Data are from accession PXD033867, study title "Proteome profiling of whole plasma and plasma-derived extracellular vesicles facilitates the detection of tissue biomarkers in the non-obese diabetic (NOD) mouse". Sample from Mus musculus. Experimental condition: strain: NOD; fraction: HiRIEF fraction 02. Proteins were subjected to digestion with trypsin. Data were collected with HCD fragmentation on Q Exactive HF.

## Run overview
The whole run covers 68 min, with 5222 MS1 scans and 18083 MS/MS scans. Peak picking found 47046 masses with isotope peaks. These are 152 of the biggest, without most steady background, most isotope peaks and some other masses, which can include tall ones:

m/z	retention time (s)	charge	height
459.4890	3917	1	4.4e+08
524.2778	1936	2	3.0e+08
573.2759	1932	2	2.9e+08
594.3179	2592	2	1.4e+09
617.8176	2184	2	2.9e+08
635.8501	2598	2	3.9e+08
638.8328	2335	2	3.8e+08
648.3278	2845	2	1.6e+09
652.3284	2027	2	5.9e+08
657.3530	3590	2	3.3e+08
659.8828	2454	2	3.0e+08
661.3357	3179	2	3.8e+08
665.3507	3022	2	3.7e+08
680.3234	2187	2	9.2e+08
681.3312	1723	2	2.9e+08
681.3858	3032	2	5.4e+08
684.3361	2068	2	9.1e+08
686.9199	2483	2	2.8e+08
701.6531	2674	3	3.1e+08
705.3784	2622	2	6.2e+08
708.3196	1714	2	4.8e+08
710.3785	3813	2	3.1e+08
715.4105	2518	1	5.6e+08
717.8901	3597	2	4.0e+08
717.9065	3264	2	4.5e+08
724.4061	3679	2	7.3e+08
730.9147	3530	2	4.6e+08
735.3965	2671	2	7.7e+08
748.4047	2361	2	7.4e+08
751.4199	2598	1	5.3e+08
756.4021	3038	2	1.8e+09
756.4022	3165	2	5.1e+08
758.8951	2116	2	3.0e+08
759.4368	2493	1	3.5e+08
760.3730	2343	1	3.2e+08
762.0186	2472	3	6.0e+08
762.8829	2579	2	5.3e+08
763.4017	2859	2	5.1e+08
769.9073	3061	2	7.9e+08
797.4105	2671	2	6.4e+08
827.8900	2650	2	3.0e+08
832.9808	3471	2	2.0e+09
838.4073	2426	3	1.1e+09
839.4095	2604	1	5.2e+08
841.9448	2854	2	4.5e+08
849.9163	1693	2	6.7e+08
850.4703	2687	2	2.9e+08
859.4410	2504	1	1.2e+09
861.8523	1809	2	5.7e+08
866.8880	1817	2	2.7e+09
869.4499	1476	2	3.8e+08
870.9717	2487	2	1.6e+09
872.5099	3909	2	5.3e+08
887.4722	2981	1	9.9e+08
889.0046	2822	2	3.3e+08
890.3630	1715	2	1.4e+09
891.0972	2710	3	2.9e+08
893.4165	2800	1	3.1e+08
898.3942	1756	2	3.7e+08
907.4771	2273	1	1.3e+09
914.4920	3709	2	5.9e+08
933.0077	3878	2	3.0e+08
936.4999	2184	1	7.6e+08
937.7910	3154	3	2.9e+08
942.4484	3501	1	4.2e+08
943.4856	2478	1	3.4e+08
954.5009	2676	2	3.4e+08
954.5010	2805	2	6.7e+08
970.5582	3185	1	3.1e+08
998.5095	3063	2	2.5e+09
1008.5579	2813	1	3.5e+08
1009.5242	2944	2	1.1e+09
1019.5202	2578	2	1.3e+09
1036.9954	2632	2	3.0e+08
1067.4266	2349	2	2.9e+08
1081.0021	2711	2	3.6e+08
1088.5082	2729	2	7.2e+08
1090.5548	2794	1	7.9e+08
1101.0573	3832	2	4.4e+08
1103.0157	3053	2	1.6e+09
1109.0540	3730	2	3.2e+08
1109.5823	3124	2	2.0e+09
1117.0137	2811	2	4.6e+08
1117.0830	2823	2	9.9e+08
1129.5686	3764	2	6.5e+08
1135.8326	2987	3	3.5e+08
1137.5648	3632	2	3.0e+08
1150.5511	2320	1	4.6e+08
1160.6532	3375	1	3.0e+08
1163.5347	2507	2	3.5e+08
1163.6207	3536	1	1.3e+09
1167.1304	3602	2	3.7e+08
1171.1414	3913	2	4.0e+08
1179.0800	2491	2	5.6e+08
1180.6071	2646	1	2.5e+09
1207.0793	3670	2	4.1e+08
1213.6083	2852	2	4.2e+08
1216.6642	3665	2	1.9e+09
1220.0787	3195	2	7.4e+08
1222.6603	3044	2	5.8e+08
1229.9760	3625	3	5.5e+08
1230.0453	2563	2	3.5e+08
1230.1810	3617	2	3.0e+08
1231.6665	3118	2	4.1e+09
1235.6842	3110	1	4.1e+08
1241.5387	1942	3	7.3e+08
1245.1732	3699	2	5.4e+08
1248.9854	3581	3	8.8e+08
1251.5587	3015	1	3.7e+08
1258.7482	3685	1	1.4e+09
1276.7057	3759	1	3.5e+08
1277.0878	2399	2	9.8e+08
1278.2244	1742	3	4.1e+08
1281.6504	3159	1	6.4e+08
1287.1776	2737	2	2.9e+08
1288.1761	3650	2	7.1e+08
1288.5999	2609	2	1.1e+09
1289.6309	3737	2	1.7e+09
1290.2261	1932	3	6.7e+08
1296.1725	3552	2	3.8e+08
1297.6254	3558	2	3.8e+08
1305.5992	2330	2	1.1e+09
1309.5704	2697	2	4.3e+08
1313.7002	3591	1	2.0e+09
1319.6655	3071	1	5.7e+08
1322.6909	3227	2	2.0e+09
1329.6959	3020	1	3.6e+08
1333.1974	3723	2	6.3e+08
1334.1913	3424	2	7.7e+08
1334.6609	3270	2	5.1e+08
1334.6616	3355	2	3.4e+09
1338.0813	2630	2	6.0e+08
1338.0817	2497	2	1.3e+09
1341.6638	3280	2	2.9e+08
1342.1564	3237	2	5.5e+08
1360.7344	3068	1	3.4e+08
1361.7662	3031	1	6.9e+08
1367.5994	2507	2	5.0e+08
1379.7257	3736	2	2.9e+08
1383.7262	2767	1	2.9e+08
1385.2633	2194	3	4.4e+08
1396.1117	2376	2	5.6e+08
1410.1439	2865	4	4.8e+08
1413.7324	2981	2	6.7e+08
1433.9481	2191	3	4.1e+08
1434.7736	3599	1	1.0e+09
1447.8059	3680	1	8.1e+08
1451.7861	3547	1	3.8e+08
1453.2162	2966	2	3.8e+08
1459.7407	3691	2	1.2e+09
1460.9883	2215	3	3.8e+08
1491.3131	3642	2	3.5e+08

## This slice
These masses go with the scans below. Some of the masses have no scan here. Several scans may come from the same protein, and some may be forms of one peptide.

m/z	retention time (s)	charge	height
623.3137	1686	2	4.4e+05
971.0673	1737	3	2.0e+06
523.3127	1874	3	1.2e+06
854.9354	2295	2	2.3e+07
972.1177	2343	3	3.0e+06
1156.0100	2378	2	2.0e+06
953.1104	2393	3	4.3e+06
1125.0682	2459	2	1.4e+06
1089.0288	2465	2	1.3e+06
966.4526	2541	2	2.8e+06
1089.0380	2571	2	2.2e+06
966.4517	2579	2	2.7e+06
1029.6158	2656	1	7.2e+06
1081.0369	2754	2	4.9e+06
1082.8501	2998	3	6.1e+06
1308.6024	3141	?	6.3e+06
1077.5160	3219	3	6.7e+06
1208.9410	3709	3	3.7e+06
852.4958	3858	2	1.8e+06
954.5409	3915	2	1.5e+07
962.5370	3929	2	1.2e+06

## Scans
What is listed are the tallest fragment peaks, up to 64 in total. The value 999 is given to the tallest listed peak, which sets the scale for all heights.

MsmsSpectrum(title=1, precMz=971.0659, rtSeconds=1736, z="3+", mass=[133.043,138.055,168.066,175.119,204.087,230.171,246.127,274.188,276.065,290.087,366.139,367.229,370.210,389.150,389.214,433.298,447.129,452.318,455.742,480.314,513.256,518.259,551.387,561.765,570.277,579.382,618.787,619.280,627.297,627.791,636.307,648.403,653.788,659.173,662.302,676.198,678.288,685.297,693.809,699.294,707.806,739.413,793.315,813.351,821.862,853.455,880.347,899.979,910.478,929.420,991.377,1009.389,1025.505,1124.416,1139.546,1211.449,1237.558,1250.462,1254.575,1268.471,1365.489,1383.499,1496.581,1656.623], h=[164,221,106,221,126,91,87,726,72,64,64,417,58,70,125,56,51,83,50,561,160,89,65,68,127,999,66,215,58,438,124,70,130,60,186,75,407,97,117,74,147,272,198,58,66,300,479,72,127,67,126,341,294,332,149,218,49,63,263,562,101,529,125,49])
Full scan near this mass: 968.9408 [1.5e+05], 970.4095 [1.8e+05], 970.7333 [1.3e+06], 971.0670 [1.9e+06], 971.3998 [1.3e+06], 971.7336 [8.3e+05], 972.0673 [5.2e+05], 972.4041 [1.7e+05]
First choice: (tmt)-HLVC(cam)NGDNDC(cam)LDGSDESDC(cam)EDVR selected as M+1 (secure)
Marked peaks: 579.382 -> b3; 274.188 -> y2; 1268.471 -> y11; 480.314 -> b2; 1383.499 -> y12; 880.347 -> y7; 627.791 -> b9++; 367.229 -> b1; 678.288 -> y5; 1009.389 -> y8; 1124.416 -> y9; 853.455 -> b5; 1025.505 -> b7; 739.413 -> b4; 1254.575 -> b9; 175.119 -> y1; 1211.449 -> y10; 619.280 -> b9-NH3++; 793.315 -> y6; 133.043 -> imm(C(cam)); 513.256 -> b7++; 1139.546 -> b8; 707.806 -> b10++; 570.277 -> b8++; 910.478 -> b6; 991.377 -> y8-H2O; 1496.581 -> y13; 389.214 -> y3; 1365.489 -> y12-H2O; 230.171 -> intact tag; 518.259 -> y4; 452.318 -> a2; 699.294 -> b10-NH3++; 276.065 -> internal DC(cam); 389.150 -> internal DC(cam)L; 561.765 -> b8-NH3++; 618.787 -> b9-H2O++; 821.862 -> b12++; 551.387 -> a3; 1250.462 -> y11-H2O; 813.351 -> b12-NH3++; 370.210 -> b4++; 447.129 -> internal C(cam)NGD; 455.742 -> b6++; 1237.558 -> b9-NH3; 1656.623 -> y14

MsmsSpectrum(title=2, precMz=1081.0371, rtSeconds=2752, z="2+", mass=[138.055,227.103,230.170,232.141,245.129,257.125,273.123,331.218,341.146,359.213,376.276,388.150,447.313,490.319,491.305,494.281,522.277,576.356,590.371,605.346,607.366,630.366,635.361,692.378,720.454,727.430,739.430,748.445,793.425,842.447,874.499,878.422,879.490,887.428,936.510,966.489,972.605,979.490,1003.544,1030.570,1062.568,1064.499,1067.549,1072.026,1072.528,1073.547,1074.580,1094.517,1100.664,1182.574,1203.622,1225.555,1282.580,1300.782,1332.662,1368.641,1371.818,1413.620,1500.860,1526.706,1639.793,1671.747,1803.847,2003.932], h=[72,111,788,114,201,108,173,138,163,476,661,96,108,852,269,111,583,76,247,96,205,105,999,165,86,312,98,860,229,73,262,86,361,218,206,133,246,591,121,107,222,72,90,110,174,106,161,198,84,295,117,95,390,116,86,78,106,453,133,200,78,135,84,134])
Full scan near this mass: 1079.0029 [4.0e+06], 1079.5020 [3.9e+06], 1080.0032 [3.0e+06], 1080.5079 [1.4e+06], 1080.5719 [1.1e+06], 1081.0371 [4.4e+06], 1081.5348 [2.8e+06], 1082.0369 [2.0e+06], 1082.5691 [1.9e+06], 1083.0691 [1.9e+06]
First choice: (tmt)-EYLIMGMDGETSDNK(tmt) (secure)
Marked peaks: 635.361 -> b3; 748.445 -> b4; 490.319 -> y2; 230.170 -> intact tag; 376.276 -> y1; 979.490 -> y7; 522.277 -> b2; 359.213 -> b1; 1413.620 -> y11; 1282.580 -> y10; 879.490 -> b5; 1182.574 -> b8; 793.425 -> y5; 936.510 -> b6; 607.366 -> a3; 1526.706 -> y12; 1094.517 -> y8; 1072.528 -> precursor-NH3++; 692.378 -> y4; 331.218 -> a1; 1671.747 -> b13; 494.281 -> a2; 1072.026 -> precursor-H2O++; 605.346 -> y3; 1225.555 -> y9; 1067.549 -> b7; 720.454 -> a4; 1368.641 -> b10; 1639.793 -> y13

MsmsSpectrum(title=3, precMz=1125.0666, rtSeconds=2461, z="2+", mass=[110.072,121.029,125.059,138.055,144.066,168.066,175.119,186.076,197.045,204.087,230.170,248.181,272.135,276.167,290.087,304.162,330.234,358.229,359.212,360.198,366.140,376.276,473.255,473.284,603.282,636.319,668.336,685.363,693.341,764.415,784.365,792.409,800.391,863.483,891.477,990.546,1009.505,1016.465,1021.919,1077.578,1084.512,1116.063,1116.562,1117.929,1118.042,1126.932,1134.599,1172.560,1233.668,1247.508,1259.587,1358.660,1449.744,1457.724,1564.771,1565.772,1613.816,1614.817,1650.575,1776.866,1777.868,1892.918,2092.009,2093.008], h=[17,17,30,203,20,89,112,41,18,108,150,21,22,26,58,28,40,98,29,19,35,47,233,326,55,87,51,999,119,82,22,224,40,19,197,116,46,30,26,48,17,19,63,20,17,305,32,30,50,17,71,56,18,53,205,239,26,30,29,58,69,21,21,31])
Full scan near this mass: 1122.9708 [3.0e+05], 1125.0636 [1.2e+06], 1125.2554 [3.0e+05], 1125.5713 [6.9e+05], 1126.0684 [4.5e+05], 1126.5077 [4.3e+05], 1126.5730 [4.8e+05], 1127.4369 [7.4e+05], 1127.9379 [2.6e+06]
First choice: (tmt)-QDYGVVVSGVSEDPDLANR (secure)
Marked peaks: 685.363 -> y6; 473.284 -> y4; 1565.772 -> b13 M+1; 473.255 -> b2; 792.409 -> b5; 1564.771 -> b13; 891.477 -> b6; 230.170 -> intact tag; 693.341 -> b4; 990.546 -> b7; 175.119 -> y1; 358.229 -> b1; 636.319 -> b3; 764.415 -> a5; 1259.587 -> y12; 1116.562 -> precursor-NH3++; 1358.660 -> y13; 1457.724 -> y14; 668.336 -> y6-NH3; 1233.668 -> b10; 1077.578 -> b8; 330.234 -> a1; 800.391 -> y7; 1134.599 -> b9; 1614.817 -> y16 M+1; 1016.465 -> y9; 1172.560 -> y11; 1613.816 -> y16; 272.135 -> y2-NH3; 1116.063 -> precursor-H2O++; 360.198 -> y3; 863.483 -> a6; 1449.744 -> b12

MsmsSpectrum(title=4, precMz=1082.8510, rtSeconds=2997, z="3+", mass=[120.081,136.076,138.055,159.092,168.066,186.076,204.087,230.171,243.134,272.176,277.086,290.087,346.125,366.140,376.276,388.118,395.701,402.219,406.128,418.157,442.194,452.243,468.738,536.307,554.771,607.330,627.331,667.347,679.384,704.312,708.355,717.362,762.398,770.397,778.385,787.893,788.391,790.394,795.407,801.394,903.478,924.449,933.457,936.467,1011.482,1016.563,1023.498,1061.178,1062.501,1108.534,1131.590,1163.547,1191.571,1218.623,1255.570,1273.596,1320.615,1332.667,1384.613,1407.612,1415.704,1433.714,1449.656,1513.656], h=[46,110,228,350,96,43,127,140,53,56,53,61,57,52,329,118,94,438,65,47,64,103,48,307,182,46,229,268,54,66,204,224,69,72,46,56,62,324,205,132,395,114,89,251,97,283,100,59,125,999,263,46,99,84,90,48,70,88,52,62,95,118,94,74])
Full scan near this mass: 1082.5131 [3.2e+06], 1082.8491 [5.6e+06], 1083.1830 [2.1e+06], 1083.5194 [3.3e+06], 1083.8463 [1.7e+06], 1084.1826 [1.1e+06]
First choice: (tmt)-GDPQYLLDSNTWIEEM(ox)PSEQMC(cam)K(tmt) selected as M+1 (secure)
Marked peaks: 1108.534 -> y7; 402.219 -> b2; 903.478 -> b6; 159.092 -> imm(W); 376.276 -> y1; 790.394 -> b5; 536.307 -> y2; 1016.563 -> b7; 667.347 -> y3; 1131.590 -> b8; 627.331 -> b4; 795.407 -> y4; 554.771 -> y7++; 230.171 -> intact tag; 1433.714 -> b11; 388.118 -> internal EEM(ox)-H2O; 924.449 -> y5; 136.076 -> imm(Y); 1191.571 -> y8-CH4SO; 1011.482 -> y6; 1415.704 -> b11-H2O; 1449.656 -> y10-CH4SO; 1255.570 -> y8; 1332.667 -> b10; 1218.623 -> b9; 1513.656 -> y10; 1320.615 -> y9-CH4SO; 762.398 -> a5; 406.128 -> internal EEM(ox); 442.194 -> internal PSEQ; 1061.178 -> precursor-CH4SO+++; 243.134 -> internal IE; 277.086 -> internal EM(ox); 1384.613 -> y9; 418.157 -> internal DSNT; 778.385 -> y4-NH3

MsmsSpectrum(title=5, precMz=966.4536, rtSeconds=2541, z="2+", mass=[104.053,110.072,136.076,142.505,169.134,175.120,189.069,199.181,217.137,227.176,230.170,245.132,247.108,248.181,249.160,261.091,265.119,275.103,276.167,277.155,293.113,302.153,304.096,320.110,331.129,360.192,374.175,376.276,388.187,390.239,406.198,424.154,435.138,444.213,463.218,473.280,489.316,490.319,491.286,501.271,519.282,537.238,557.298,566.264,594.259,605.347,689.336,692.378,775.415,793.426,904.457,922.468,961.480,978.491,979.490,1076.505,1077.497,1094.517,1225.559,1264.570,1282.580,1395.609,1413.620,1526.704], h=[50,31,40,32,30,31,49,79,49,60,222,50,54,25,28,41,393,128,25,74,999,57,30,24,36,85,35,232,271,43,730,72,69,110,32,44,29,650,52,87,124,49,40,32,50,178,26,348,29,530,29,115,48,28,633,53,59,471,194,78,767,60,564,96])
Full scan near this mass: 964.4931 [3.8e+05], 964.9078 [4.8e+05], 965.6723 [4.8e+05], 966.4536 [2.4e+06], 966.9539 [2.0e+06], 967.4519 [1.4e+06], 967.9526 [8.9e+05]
Against scan 2, this peptide measures about 229.17 Da lighter. Recurring here: scan 2's y4, y5, y7, y8, y9, y10, y11 and y12. Moved by the same mass: scan 2's b2 to 293.113, b3 to 406.198, b4 to 519.282.
First choice: EYLIMGMDGETSDNK(tmt) (secure)
Marked peaks: 293.113 -> b2; 1282.580 -> y10; 406.198 -> b3; 490.319 -> y2; 979.490 -> y7; 1413.620 -> y11; 793.426 -> y5; 1094.517 -> y8; 265.119 -> a2; 692.378 -> y4; 388.187 -> b3-H2O; 376.276 -> y1; 230.170 -> intact tag; 1225.559 -> y9; 605.347 -> y3; 275.103 -> b2-H2O; 519.282 -> b4; 922.468 -> y6; 1526.704 -> y12; 501.271 -> b4-H2O; 199.181 -> internal LI-CO; 1264.570 -> y10-H2O; 277.155 -> internal YL; 435.138 -> internal MGMD; 1395.609 -> y11-H2O; 227.176 -> internal LI; 1077.497 -> y8-NH3; 302.153 -> internal IMG; 1076.505 -> y8-H2O; 491.286 -> a4; 104.053 -> imm(M); 245.132 -> internal IM; 189.069 -> internal MG; 217.137 -> internal IM-CO; 961.480 -> y7-H2O; 390.239 -> internal YLI; 136.076 -> imm(Y); 304.096 -> internal GMD; 904.457 -> y6-H2O; 775.415 -> y5-H2O; 249.160 -> internal YL-CO; 689.336 -> b6-H2O; 320.110 -> internal MGM

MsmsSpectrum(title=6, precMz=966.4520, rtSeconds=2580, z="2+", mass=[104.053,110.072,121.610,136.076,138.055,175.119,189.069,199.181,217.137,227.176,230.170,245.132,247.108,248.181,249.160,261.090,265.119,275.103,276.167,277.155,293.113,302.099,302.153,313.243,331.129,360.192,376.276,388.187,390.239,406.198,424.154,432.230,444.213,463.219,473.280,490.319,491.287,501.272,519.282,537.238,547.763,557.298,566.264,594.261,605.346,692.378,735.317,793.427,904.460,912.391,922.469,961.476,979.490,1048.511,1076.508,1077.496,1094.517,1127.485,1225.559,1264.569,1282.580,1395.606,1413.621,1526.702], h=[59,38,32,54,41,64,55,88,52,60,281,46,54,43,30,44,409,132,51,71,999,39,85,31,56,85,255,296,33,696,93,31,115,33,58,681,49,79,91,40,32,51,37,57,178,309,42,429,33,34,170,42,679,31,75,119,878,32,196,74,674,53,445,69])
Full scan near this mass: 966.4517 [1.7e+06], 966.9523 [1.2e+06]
The same precursor as scan 5. Shared peaks include scan 5's y5, y6, y7, y8, y9, y10, y11 and y12.
First choice: EYLIMGMDGETSDNK(tmt) (secure)
Marked peaks: 293.113 -> b2; 1094.517 -> y8; 406.198 -> b3; 490.319 -> y2; 979.490 -> y7; 1282.580 -> y10; 1413.621 -> y11; 793.427 -> y5; 265.119 -> a2; 692.378 -> y4; 388.187 -> b3-H2O; 230.170 -> intact tag; 376.276 -> y1; 1225.559 -> y9; 605.346 -> y3; 922.469 -> y6; 275.103 -> b2-H2O; 1077.496 -> y8-NH3; 519.282 -> b4; 199.181 -> internal LI-CO; 302.153 -> internal IMG; 501.272 -> b4-H2O; 1076.508 -> y8-H2O; 1264.569 -> y10-H2O; 277.155 -> internal YL; 1526.702 -> y12; 227.176 -> internal LI; 104.053 -> imm(M); 189.069 -> internal MG; 136.076 -> imm(Y); 1395.606 -> y11-H2O; 217.137 -> internal IM-CO; 491.287 -> a4; 245.132 -> internal IM; 961.476 -> y7-H2O; 302.099 -> internal DGE; 904.460 -> y6-H2O; 390.239 -> internal YLI; 547.763 -> y8++; 249.160 -> internal YL-CO

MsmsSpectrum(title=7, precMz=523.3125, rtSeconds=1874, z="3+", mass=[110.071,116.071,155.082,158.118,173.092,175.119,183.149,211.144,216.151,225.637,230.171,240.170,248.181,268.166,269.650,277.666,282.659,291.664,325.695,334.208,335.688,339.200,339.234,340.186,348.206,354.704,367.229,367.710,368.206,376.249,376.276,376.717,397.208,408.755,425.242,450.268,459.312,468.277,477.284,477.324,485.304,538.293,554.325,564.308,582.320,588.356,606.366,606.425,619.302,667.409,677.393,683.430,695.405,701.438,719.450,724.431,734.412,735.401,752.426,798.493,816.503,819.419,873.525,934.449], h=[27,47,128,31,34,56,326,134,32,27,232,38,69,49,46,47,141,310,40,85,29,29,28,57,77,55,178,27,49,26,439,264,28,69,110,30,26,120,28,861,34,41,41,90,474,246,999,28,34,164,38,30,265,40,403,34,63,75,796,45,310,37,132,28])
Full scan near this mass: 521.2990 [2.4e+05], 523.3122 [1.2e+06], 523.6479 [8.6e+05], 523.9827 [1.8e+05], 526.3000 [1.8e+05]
First choice: (tmt)-HTNLGPLETK(tmt) (secure)
Marked peaks: 606.366 -> y3; 477.324 -> y2; 752.426 -> b5; 582.320 -> b3; 376.276 -> y1; 719.450 -> y4; 183.149 -> internal PL-CO; 291.664 -> b3++; 816.503 -> y5; 695.405 -> b4; 376.717 -> b5++; 588.356 -> y3-H2O; 230.171 -> intact tag; 367.229 -> b1; 667.409 -> a4; 282.659 -> b3-H2O++; 211.144 -> internal PL; 873.525 -> y6; 155.082 -> internal GP; 468.277 -> b2; 425.242 -> b6++; 564.308 -> b3-H2O; 348.206 -> b4++; 735.401 -> b5-NH3; 408.755 -> y5++; 734.412 -> b5-H2O; 340.186 -> internal PLE; 268.166 -> internal LGP; 368.206 -> b5-NH3++; 798.493 -> y5-H2O; 554.325 -> a3; 701.438 -> y4-H2O; 677.393 -> b4-H2O; 724.431 -> a5; 450.268 -> b2-H2O; 339.200 -> b4-H2O++; 397.208 -> internal GPLE; 339.234 -> a1; 367.710 -> b5-H2O++; 225.637 -> b2-H2O++; 110.071 -> imm(H); 459.312 -> y2-H2O

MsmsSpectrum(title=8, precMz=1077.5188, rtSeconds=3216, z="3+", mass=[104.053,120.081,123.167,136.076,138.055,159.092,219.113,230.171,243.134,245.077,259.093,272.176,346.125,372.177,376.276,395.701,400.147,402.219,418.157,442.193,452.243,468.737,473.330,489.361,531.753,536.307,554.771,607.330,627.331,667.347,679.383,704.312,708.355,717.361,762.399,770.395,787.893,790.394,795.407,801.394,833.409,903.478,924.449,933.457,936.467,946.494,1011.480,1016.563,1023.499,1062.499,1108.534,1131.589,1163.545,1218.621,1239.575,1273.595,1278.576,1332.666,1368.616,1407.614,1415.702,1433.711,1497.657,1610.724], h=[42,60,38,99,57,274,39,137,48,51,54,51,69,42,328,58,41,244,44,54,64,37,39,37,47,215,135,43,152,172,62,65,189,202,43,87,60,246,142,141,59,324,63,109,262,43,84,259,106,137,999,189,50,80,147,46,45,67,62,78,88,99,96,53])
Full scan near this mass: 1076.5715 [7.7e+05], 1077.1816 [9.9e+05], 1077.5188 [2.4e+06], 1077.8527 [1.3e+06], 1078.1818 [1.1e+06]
First choice: (tmt)-GDPQYLLDSNTWIEEMPSEQMC(cam)K(tmt) selected as M+1 (secure)
Marked peaks: 1108.534 -> y7; 376.276 -> y1; 903.478 -> b6; 159.092 -> imm(W); 1016.563 -> b7; 790.394 -> b5; 402.219 -> b2; 536.307 -> y2; 1131.589 -> b8; 667.347 -> y3; 627.331 -> b4; 1239.575 -> y8; 795.407 -> y4; 230.171 -> intact tag; 554.771 -> y7++; 136.076 -> imm(Y); 1433.711 -> b11; 1497.657 -> y10; 1415.702 -> b11-H2O; 1011.480 -> y6; 1218.621 -> b9; 1332.666 -> b10; 924.449 -> y5; 1368.616 -> y9; 259.093 -> internal EE; 442.193 -> internal PSEQ; 243.134 -> internal IE; 418.157 -> internal DSNT; 762.399 -> a5; 372.177 -> internal IEE; 104.053 -> imm(M)

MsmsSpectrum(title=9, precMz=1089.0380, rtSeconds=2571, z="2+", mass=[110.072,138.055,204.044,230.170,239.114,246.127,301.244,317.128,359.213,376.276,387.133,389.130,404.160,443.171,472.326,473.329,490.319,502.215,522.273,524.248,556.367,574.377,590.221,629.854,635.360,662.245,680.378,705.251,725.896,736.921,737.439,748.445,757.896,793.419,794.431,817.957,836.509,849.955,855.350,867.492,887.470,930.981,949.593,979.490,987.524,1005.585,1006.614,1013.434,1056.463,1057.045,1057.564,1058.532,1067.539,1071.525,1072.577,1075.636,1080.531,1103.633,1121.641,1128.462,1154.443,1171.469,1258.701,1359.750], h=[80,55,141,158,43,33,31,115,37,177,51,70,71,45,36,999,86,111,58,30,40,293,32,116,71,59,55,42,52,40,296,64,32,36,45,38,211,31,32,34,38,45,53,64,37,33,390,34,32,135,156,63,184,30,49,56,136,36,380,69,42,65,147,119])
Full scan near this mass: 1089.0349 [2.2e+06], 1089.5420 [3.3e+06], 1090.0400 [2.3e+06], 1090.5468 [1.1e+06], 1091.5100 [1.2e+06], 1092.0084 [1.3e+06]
Against scan 2, this peptide measures about 16.00 Da heavier. Recurring here: that scan's b1, b2, b3, b4, y1, y2, y5 and y7.
First choice: (tmt)-EYLIM(ox)GMDGETSDNK(tmt) (uncertain); alternatively (tmt)-EYLIMGM(ox)DGETSDNK(tmt) (outside chance)
Marked peaks (top candidate): 376.276 -> y1; 230.170 -> intact tag; 490.319 -> y2; 635.360 -> b3; 979.490 -> y7; 748.445 -> b4; 522.273 -> b2; 359.213 -> b1; 793.419 -> y5

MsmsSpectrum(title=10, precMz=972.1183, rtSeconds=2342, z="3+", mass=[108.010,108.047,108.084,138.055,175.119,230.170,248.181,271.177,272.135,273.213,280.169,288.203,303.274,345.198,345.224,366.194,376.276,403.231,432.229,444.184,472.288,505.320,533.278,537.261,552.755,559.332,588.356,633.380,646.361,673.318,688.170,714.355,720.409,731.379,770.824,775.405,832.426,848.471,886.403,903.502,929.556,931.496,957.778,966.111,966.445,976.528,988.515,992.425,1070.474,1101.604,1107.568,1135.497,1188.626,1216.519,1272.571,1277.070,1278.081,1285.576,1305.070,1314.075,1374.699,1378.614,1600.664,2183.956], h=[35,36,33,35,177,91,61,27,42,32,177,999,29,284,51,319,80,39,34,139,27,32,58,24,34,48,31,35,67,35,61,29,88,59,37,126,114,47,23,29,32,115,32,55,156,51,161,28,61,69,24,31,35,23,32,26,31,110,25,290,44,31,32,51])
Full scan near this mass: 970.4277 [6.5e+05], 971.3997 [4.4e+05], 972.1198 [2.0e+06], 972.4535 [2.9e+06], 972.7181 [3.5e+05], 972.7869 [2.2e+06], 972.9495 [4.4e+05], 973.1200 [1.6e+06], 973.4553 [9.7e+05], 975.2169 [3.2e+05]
First choice: (tmt)-DSTIEGVGISGEFC(cam)ENSGDGDRDIR (secure)
Marked peaks: 288.203 -> y2; 366.194 -> y6++; 1314.075 -> b23++; 345.198 -> b1; 175.119 -> y1; 280.169 -> y4++; 988.515 -> b8; 966.445 -> precursor-NH3+++; 444.184 -> internal DGDR; 775.405 -> b5; 931.496 -> b7; 832.426 -> b6; 1285.576 -> y24++; 230.170 -> intact tag; 1101.604 -> b9; 646.361 -> b4; 1070.474 -> y20++; 731.379 -> y6; 533.278 -> b3; 966.111 -> precursor-H2O+++; 2183.956 -> b19; 559.332 -> y4; 1374.699 -> b12; 272.135 -> internal DR; 403.231 -> y3; 770.824 -> y13++; 1188.626 -> b10; 432.229 -> b2; 552.755 -> y10++; 903.502 -> a7; 714.355 -> y6-NH3; 992.425 -> y18++; 271.177 -> y2-NH3; 1277.070 -> y24-NH3++; 1305.070 -> b23-H2O++; 1216.519 -> y11-NH3; 886.403 -> y8-NH3

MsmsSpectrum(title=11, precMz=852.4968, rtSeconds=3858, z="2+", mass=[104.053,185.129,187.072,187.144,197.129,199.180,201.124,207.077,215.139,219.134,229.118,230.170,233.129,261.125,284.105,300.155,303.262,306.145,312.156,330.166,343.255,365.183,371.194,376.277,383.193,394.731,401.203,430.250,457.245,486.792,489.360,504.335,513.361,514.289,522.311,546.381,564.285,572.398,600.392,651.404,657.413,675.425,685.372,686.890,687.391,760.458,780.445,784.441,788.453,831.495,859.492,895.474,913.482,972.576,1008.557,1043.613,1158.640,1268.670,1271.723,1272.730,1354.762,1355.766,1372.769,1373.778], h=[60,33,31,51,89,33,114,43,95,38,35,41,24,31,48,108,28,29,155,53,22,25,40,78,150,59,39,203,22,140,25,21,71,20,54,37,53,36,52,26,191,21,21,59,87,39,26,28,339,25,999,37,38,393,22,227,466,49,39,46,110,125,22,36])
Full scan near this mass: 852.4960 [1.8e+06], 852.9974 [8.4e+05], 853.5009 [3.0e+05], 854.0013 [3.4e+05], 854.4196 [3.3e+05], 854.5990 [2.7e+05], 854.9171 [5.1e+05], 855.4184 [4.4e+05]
First choice: (tmt)-LGLSGMAIADITLLS (secure)
Marked peaks: 859.492 -> b7; 1158.640 -> b10; 972.576 -> b8; 788.453 -> b6; 1043.613 -> b9; 657.413 -> b5; 312.156 -> internal DIT-H2O; 1355.766 -> b12-H2O M+1; 201.124 -> y2-H2O; 1354.762 -> b12-H2O; 300.155 -> internal IAD; 215.139 -> internal IT; 197.129 -> internal IT-H2O; 513.361 -> b3; 104.053 -> imm(M); 330.166 -> internal DIT; 600.392 -> b4; 187.144 -> internal IT-CO; 1272.730 -> b11 M+1; 230.170 -> intact tag; 371.194 -> internal AIAD; 1271.723 -> b11; 760.458 -> a6; 401.203 -> internal ADIT; 219.134 -> y2; 572.398 -> a4; 1373.778 -> b12 M+1; 229.118 -> internal DI; 185.129 -> internal AI; 187.072 -> internal AD; 831.495 -> a7; 1372.769 -> b12; 343.255 -> b1

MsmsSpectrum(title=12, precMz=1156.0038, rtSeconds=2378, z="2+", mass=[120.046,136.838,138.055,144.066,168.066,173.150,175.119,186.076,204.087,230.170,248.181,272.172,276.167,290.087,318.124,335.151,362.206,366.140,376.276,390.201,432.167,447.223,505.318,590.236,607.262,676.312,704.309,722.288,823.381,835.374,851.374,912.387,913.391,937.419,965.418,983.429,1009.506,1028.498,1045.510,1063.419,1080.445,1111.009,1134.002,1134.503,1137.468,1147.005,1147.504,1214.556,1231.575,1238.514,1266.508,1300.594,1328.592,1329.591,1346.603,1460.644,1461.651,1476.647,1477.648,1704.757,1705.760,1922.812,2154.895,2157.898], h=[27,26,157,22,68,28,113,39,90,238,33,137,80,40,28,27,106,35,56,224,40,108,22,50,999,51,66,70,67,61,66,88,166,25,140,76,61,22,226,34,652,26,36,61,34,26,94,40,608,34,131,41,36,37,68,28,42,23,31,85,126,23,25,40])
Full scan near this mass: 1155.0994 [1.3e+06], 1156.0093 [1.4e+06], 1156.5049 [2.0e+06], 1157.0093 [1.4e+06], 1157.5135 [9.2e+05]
First choice: (tmt)-C(cam)GPC(cam)FNN(deam)GEPILDGTNC(cam)R (probable)
Marked peaks: 607.262 -> y5; 1080.445 -> b7; 1231.575 -> y11; 230.170 -> intact tag; 1045.510 -> y9; 390.201 -> b1; 965.418 -> b6; 1266.508 -> b9; 1705.760 -> b13 M+1; 175.119 -> y1; 447.223 -> b2; 362.206 -> a1; 1147.504 -> precursor-NH3++; 1704.757 -> b13; 722.288 -> y6; 1346.603 -> y12; 823.381 -> a5; 704.309 -> b4; 851.374 -> b5; 835.374 -> y7; 676.312 -> a4; 590.236 -> y5-NH3; 1461.651 -> y13 M+1; 1214.556 -> y11-NH3; 432.167 -> y3-NH3; 1329.591 -> y12-H2O M+1; 1328.592 -> y12-H2O; 1238.514 -> a9; 1063.419 -> b7-NH3; 1137.468 -> b8; 1477.648 -> b11 M+1; 318.124 -> y2-NH3; 1460.644 -> y13; 335.151 -> y2; 1147.005 -> precursor-H2O++; 937.419 -> a6; 1476.647 -> b11

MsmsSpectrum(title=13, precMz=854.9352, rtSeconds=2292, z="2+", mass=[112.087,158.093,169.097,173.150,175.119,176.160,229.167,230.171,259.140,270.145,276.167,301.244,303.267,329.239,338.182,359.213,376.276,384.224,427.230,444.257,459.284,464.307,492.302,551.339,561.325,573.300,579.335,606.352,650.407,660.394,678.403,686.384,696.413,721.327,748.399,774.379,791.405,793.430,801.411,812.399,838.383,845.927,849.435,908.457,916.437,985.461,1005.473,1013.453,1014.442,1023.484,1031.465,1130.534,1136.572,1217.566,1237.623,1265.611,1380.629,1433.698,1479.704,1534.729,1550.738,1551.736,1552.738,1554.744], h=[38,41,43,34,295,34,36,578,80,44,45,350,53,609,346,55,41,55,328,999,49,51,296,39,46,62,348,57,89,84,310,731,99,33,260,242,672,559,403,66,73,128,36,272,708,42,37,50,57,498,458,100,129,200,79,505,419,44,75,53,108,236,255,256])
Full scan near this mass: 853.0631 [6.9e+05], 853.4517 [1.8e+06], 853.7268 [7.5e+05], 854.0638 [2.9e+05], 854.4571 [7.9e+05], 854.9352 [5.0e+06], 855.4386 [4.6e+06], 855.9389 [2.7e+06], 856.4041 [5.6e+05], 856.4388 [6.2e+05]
First choice: (tmt)-VYSVN(deam)DDLEPATR (secure)
Marked peaks: 444.257 -> y4; 686.384 -> y6; 916.437 -> y8; 329.239 -> b1; 230.171 -> intact tag; 793.430 -> b5; 1265.611 -> b9; 1023.484 -> b7; 1031.465 -> y9; 1380.629 -> y12; 801.411 -> y7; 301.244 -> a1; 579.335 -> b3; 427.230 -> y4-NH3; 678.403 -> b4; 492.302 -> b2; 175.119 -> y1; 908.457 -> b6; 1217.566 -> y11; 1136.572 -> b8; 845.927 -> precursor-H2O++; 1130.534 -> y10; 650.407 -> a4; 660.394 -> b4-H2O; 259.140 -> y2-NH3; 1237.623 -> a9; 573.300 -> y5; 1014.442 -> y9-NH3; 464.307 -> a2; 1013.453 -> y9-H2O; 561.325 -> b3-H2O; 276.167 -> y2; 270.145 -> internal PAT; 1433.698 -> b11; 169.097 -> internal PA; 158.093 -> y1-NH3; 551.339 -> a3; 112.087 -> imm(R-NH3); 1005.473 -> b7-H2O

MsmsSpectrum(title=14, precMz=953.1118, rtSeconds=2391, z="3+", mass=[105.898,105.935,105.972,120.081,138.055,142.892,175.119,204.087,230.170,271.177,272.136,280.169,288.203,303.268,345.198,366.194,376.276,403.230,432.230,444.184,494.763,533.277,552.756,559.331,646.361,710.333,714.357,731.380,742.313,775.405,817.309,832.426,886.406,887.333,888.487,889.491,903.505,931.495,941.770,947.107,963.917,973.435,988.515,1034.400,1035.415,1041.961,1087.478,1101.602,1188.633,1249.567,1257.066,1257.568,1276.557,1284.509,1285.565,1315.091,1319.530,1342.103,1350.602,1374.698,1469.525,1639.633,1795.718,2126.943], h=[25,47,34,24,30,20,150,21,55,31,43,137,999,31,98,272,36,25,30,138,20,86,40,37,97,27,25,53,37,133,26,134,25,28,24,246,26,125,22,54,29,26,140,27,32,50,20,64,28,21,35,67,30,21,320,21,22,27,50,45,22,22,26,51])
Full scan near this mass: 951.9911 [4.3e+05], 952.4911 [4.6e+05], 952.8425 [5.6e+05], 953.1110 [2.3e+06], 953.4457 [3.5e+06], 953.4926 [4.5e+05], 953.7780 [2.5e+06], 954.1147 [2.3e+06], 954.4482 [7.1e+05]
Relative to scan 10, this peptide measures about 57.02 Da lighter. The peaks in common include scan 10's y1, y2, y3, y4, y4++, y6, y6++ and y10++. Moved by the same mass, divided by the ion's charge: scan 10's b19 to 2126.943, b23++ to 1285.565, y13++ to 742.313, y18++ to 963.917, y20++ to 1041.961.
First choice: (tmt)-DSTIEGVGISGEFCENSGDGDRDIR (secure)
Marked peaks: 288.203 -> y2; 1285.565 -> b23++; 366.194 -> y6++; 175.119 -> y1; 988.515 -> b8; 444.184 -> internal DGDR; 280.169 -> y4++; 832.426 -> b6; 775.405 -> b5; 931.495 -> b7; 345.198 -> b1; 646.361 -> b4; 533.277 -> b3; 1257.568 -> y24++ M+1; 1101.602 -> b9; 230.170 -> intact tag; 947.107 -> precursor-H2O+++; 731.380 -> y6; 2126.943 -> b19; 1041.961 -> y20++; 1374.698 -> b12; 272.136 -> internal DR; 552.756 -> y10++; 559.331 -> y4; 742.313 -> y13++; 1257.066 -> y24++; 271.177 -> y2-NH3; 432.230 -> b2; 1276.557 -> b23-H2O++; 963.917 -> y18++; 1188.633 -> b10; 1342.103 -> b24++; 903.505 -> a7; 973.435 -> y9-NH3; 886.406 -> y8-NH3; 714.357 -> y6-NH3; 403.230 -> y3; 120.081 -> imm(F); 1319.530 -> y12-NH3; 1087.478 -> y10-NH3

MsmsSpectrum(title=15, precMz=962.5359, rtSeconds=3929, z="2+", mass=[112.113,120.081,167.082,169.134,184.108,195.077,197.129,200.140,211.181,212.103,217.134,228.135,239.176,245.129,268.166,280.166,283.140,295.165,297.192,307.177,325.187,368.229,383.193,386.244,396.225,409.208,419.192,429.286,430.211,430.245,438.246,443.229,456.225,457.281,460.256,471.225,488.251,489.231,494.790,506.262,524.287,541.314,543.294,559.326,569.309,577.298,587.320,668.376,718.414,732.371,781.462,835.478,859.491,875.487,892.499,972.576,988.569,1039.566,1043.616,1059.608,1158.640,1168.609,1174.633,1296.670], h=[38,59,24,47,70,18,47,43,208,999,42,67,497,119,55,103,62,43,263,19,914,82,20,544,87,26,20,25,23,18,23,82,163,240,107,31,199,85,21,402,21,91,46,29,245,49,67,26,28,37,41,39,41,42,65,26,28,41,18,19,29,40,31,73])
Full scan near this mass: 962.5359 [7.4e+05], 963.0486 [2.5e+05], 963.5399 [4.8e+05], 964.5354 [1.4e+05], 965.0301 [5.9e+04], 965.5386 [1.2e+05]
First choice: (tmt)-LGLSGM(ox)AIADITLLSGF (uncertain)
Marked peaks: 120.081 -> imm(F); 875.487 -> b7; 1174.633 -> b10; 988.569 -> b8; 1059.608 -> b9

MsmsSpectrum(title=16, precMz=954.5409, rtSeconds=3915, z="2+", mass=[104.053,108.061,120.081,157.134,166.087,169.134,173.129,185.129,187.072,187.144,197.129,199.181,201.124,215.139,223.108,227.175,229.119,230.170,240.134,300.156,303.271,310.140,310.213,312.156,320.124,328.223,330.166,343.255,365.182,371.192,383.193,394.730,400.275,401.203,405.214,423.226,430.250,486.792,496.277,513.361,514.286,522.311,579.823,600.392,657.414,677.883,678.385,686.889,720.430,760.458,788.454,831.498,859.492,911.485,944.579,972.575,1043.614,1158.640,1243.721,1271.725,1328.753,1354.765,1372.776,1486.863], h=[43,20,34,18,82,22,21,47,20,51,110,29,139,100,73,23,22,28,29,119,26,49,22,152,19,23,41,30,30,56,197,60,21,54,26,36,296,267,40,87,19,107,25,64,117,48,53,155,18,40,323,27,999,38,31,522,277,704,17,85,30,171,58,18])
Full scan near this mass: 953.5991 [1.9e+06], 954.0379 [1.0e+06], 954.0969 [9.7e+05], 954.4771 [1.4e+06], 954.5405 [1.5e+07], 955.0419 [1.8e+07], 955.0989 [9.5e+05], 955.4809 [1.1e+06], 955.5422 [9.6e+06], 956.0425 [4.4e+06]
Compared with scan 11, this peptide measures about 204.09 Da heavier. The peaks in common include scan 11's b5, b6, b7, b8, b9, b10, b11 and b12. Shifted by that mass: that scan's y2 to 423.226 (y4 here).
First choice: (tmt)-LGLSGMAIADITLLSGF (secure)
Marked peaks: 859.492 -> b7; 1158.640 -> b10; 972.575 -> b8; 788.454 -> b6; 1043.614 -> b9; 1354.765 -> b12-H2O; 312.156 -> internal DIT-H2O; 201.124 -> internal LS; 300.156 -> internal IAD; 657.414 -> b5; 197.129 -> internal IT-H2O; 215.139 -> internal IT; 513.361 -> b3; 1271.725 -> b11; 166.087 -> y1; 223.108 -> y2; 600.392 -> b4; 1372.776 -> b12; 371.192 -> internal AIAD; 401.203 -> internal ADIT; 187.144 -> internal IT-CO; 310.140 -> y3; 185.129 -> internal AI; 104.053 -> imm(M); 330.166 -> internal DIT; 760.458 -> a6; 423.226 -> y4; 120.081 -> imm(F); 944.579 -> a8; 343.255 -> b1; 199.181 -> internal LL-CO; 230.170 -> intact tag; 831.498 -> a7; 405.214 -> y4-H2O; 227.175 -> internal LL; 328.223 -> internal ITL; 310.213 -> internal ITL-H2O; 229.119 -> internal DI; 173.129 -> internal LS-CO; 400.275 -> b2; 187.072 -> internal AD; 157.134 -> internal AI-CO

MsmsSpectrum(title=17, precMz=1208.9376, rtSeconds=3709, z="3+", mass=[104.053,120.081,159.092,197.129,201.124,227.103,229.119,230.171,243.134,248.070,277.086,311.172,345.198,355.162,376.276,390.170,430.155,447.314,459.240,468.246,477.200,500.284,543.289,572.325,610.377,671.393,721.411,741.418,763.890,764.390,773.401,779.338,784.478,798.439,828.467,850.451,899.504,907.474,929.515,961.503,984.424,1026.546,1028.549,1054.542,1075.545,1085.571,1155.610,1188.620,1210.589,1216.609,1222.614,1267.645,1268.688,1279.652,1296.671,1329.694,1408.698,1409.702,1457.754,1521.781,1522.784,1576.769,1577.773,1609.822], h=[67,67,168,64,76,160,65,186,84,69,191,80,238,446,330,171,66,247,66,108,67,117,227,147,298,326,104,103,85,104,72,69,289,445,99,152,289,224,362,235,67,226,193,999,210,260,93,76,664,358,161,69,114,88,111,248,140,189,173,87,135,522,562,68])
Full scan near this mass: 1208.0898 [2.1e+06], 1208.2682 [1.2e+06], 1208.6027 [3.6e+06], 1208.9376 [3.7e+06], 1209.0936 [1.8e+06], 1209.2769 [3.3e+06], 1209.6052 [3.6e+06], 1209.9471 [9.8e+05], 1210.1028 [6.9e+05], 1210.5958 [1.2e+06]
First choice: (tmt)-N(deam)NIVLDEGM(ox)LQSLMELPEQFNYGMYAK(tmt) selected as M+2 (probable)
Marked peaks: 1577.773 -> y11 M+1; 1576.769 -> y11; 355.162 -> internal PEQ; 798.439 -> y5; 376.276 -> y1; 671.393 -> b4; 610.377 -> y3; 784.478 -> b5; 899.504 -> b6; 1085.571 -> b8; 447.314 -> y2; 345.198 -> b1; 961.503 -> y6; 1075.545 -> y7; 1028.549 -> b7; 230.171 -> intact tag; 1222.614 -> y8; 572.325 -> b3; 468.246 -> internal LPEQ; 741.418 -> y4; 779.338 -> internal PEQFNY; 104.053 -> imm(M); 120.081 -> imm(F); 459.240 -> b2

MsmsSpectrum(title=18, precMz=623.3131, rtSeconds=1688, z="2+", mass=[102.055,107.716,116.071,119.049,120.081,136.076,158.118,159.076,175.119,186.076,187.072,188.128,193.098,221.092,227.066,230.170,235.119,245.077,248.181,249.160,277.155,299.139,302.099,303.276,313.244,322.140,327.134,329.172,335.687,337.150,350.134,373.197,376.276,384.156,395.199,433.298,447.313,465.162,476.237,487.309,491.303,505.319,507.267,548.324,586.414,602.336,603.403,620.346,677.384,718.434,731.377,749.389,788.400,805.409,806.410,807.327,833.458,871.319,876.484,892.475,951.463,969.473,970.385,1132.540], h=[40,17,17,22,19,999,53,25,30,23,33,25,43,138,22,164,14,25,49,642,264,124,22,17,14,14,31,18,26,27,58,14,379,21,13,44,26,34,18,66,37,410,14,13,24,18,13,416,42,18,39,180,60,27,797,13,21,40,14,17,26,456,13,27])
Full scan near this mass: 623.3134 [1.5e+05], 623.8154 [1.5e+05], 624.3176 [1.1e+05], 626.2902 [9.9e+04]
First choice: LYYGEDEK(tmt) (secure)
Marked peaks: 136.076 -> imm(Y); 806.410 -> y5; 249.160 -> a2; 969.473 -> y6; 620.346 -> y3; 505.319 -> y2; 376.276 -> y1; 277.155 -> b2; 749.389 -> y4; 230.170 -> intact tag; 221.092 -> internal YG; 299.139 -> internal YY-CO; 487.309 -> y2-H2O; 788.400 -> y5-H2O; 350.134 -> internal YGE; 193.098 -> internal YG-CO; 102.055 -> imm(E); 731.377 -> y4-H2O; 465.162 -> internal YGED; 187.072 -> internal GE; 327.134 -> internal YY; 1132.540 -> y7; 951.463 -> y6-H2O; 159.076 -> internal GE-CO; 245.077 -> internal ED; 227.066 -> internal ED-H2O; 302.099 -> internal GED; 384.156 -> internal YYG; 476.237 -> y6-H2O++; 602.336 -> y3-H2O; 395.199 -> y5-NH3++

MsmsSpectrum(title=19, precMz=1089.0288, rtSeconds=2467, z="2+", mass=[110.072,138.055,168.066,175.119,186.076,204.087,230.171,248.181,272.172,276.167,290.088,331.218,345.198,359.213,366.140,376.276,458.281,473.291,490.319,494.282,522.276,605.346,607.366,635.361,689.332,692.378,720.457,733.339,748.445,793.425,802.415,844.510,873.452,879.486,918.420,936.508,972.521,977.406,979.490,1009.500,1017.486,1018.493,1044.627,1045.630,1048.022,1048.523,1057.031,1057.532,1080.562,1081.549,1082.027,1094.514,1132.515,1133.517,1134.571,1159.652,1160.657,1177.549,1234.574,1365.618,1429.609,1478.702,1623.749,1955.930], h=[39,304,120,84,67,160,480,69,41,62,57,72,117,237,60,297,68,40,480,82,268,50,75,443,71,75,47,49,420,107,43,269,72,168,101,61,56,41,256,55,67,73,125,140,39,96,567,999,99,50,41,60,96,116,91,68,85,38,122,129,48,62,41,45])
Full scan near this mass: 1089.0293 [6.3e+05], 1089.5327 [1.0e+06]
Against scan 2, this peptide measures about 15.98 Da heavier. Shared peaks include that scan's b6, y1, y2, y3, y4, y5, y7 and y8. Shifted by that mass: that scan's y11 to 1429.609.
First choice: (tmt)-EYLIMGM(ox)DGETSDNK(tmt) (secure)
Marked peaks: 1057.532 -> precursor-CH4SO++ M+1; 1057.031 -> precursor-CH4SO++; 490.319 -> y2; 230.171 -> intact tag; 635.361 -> b3; 748.445 -> b4; 376.276 -> y1; 522.276 -> b2; 979.490 -> y7; 359.213 -> b1; 879.486 -> b5; 1365.618 -> y11-CH4SO; 1234.574 -> y10-CH4SO; 793.425 -> y5; 1134.571 -> b8-CH4SO; 494.282 -> a2; 607.366 -> a3; 692.378 -> y4; 331.218 -> a1; 1478.702 -> y12-CH4SO; 936.508 -> b6; 1094.514 -> y8; 605.346 -> y3; 1429.609 -> y11; 1623.749 -> b13-CH4SO; 473.291 -> y2-NH3; 1177.549 -> y9-CH4SO

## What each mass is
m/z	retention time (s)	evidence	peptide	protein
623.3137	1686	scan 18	LYYGEDEK(tmt)	C8a
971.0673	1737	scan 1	(tmt)-HLVC(cam)NGDNDC(cam)LDGSDESDC(cam)EDVR selected as M+1	C8a
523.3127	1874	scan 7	(tmt)-HTNLGPLETK(tmt)	C8a
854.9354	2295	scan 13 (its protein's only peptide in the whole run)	(tmt)-VYSVN(deam)DDLEPATR	Expressed sequence AI182371 (A2AS37) (rests on one peptide)
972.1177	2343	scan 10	(tmt)-DSTIEGVGISGEFC(cam)ENSGDGDRDIR	C8a
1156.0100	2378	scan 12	(tmt)-C(cam)GPC(cam)FNN(deam)GEPILDGTNC(cam)R	C8a
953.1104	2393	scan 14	(tmt)-DSTIEGVGISGEFCENSGDGDRDIR	C8a
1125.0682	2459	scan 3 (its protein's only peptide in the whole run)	(tmt)-QDYGVVVSGVSEDPDLANR	Cdh16 (rests on one peptide)
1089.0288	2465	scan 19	(tmt)-EYLIMGM(ox)DGETSDNK(tmt)	C4b (or a close relative)
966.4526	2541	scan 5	EYLIMGMDGETSDNK(tmt)	C4b (or a close relative)
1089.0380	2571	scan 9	(tmt)-EYLIM(ox)GMDGETSDNK(tmt) (site uncertain)	C4b (or a close relative)
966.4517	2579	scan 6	EYLIMGMDGETSDNK(tmt)	C4b (or a close relative)
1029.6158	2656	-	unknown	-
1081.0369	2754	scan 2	(tmt)-EYLIMGMDGETSDNK(tmt)	C4b (or a close relative)
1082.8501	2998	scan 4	(tmt)-GDPQYLLDSNTWIEEM(ox)PSEQMC(cam)K(tmt) selected as M+1	C4b (or a close relative)
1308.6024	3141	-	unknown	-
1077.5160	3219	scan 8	(tmt)-GDPQYLLDSNTWIEEMPSEQMC(cam)K(tmt) selected as M+1	C4b (or a close relative)
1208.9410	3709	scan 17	(tmt)-N(deam)NIVLDEGM(ox)LQSLMELPEQFNYGMYAK(tmt) selected as M+2	C8a
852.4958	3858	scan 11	(tmt)-LGLSGMAIADITLLS	C4b (or a close relative)
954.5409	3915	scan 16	(tmt)-LGLSGMAIADITLLSGF	C4b (or a close relative)
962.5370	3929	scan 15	(tmt)-LGLSGM(ox)AIADITLLSGF (only a guess)	C4b (or a close relative), if the peptide is right

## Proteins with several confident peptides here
- Scans 1, 7, 10, 12, 14, 17 and 18: 6 peptides of Complement component C8 alpha chain (C8a, Q8K182). These scans cover residues 112-134, 197-204, 306-332, 386-410, 470-479 and 499-516 of its 587 residues.
- Scans 2, 4, 5, 6, 8, 9, 11, 16 and 19: 4 peptides of Complement C4-B (C4b, P01029). These scans cover residues 1472-1488 and 1676-1713 of its 1738 residues. Each could also come from a close relative. Scan 15 may belong here too.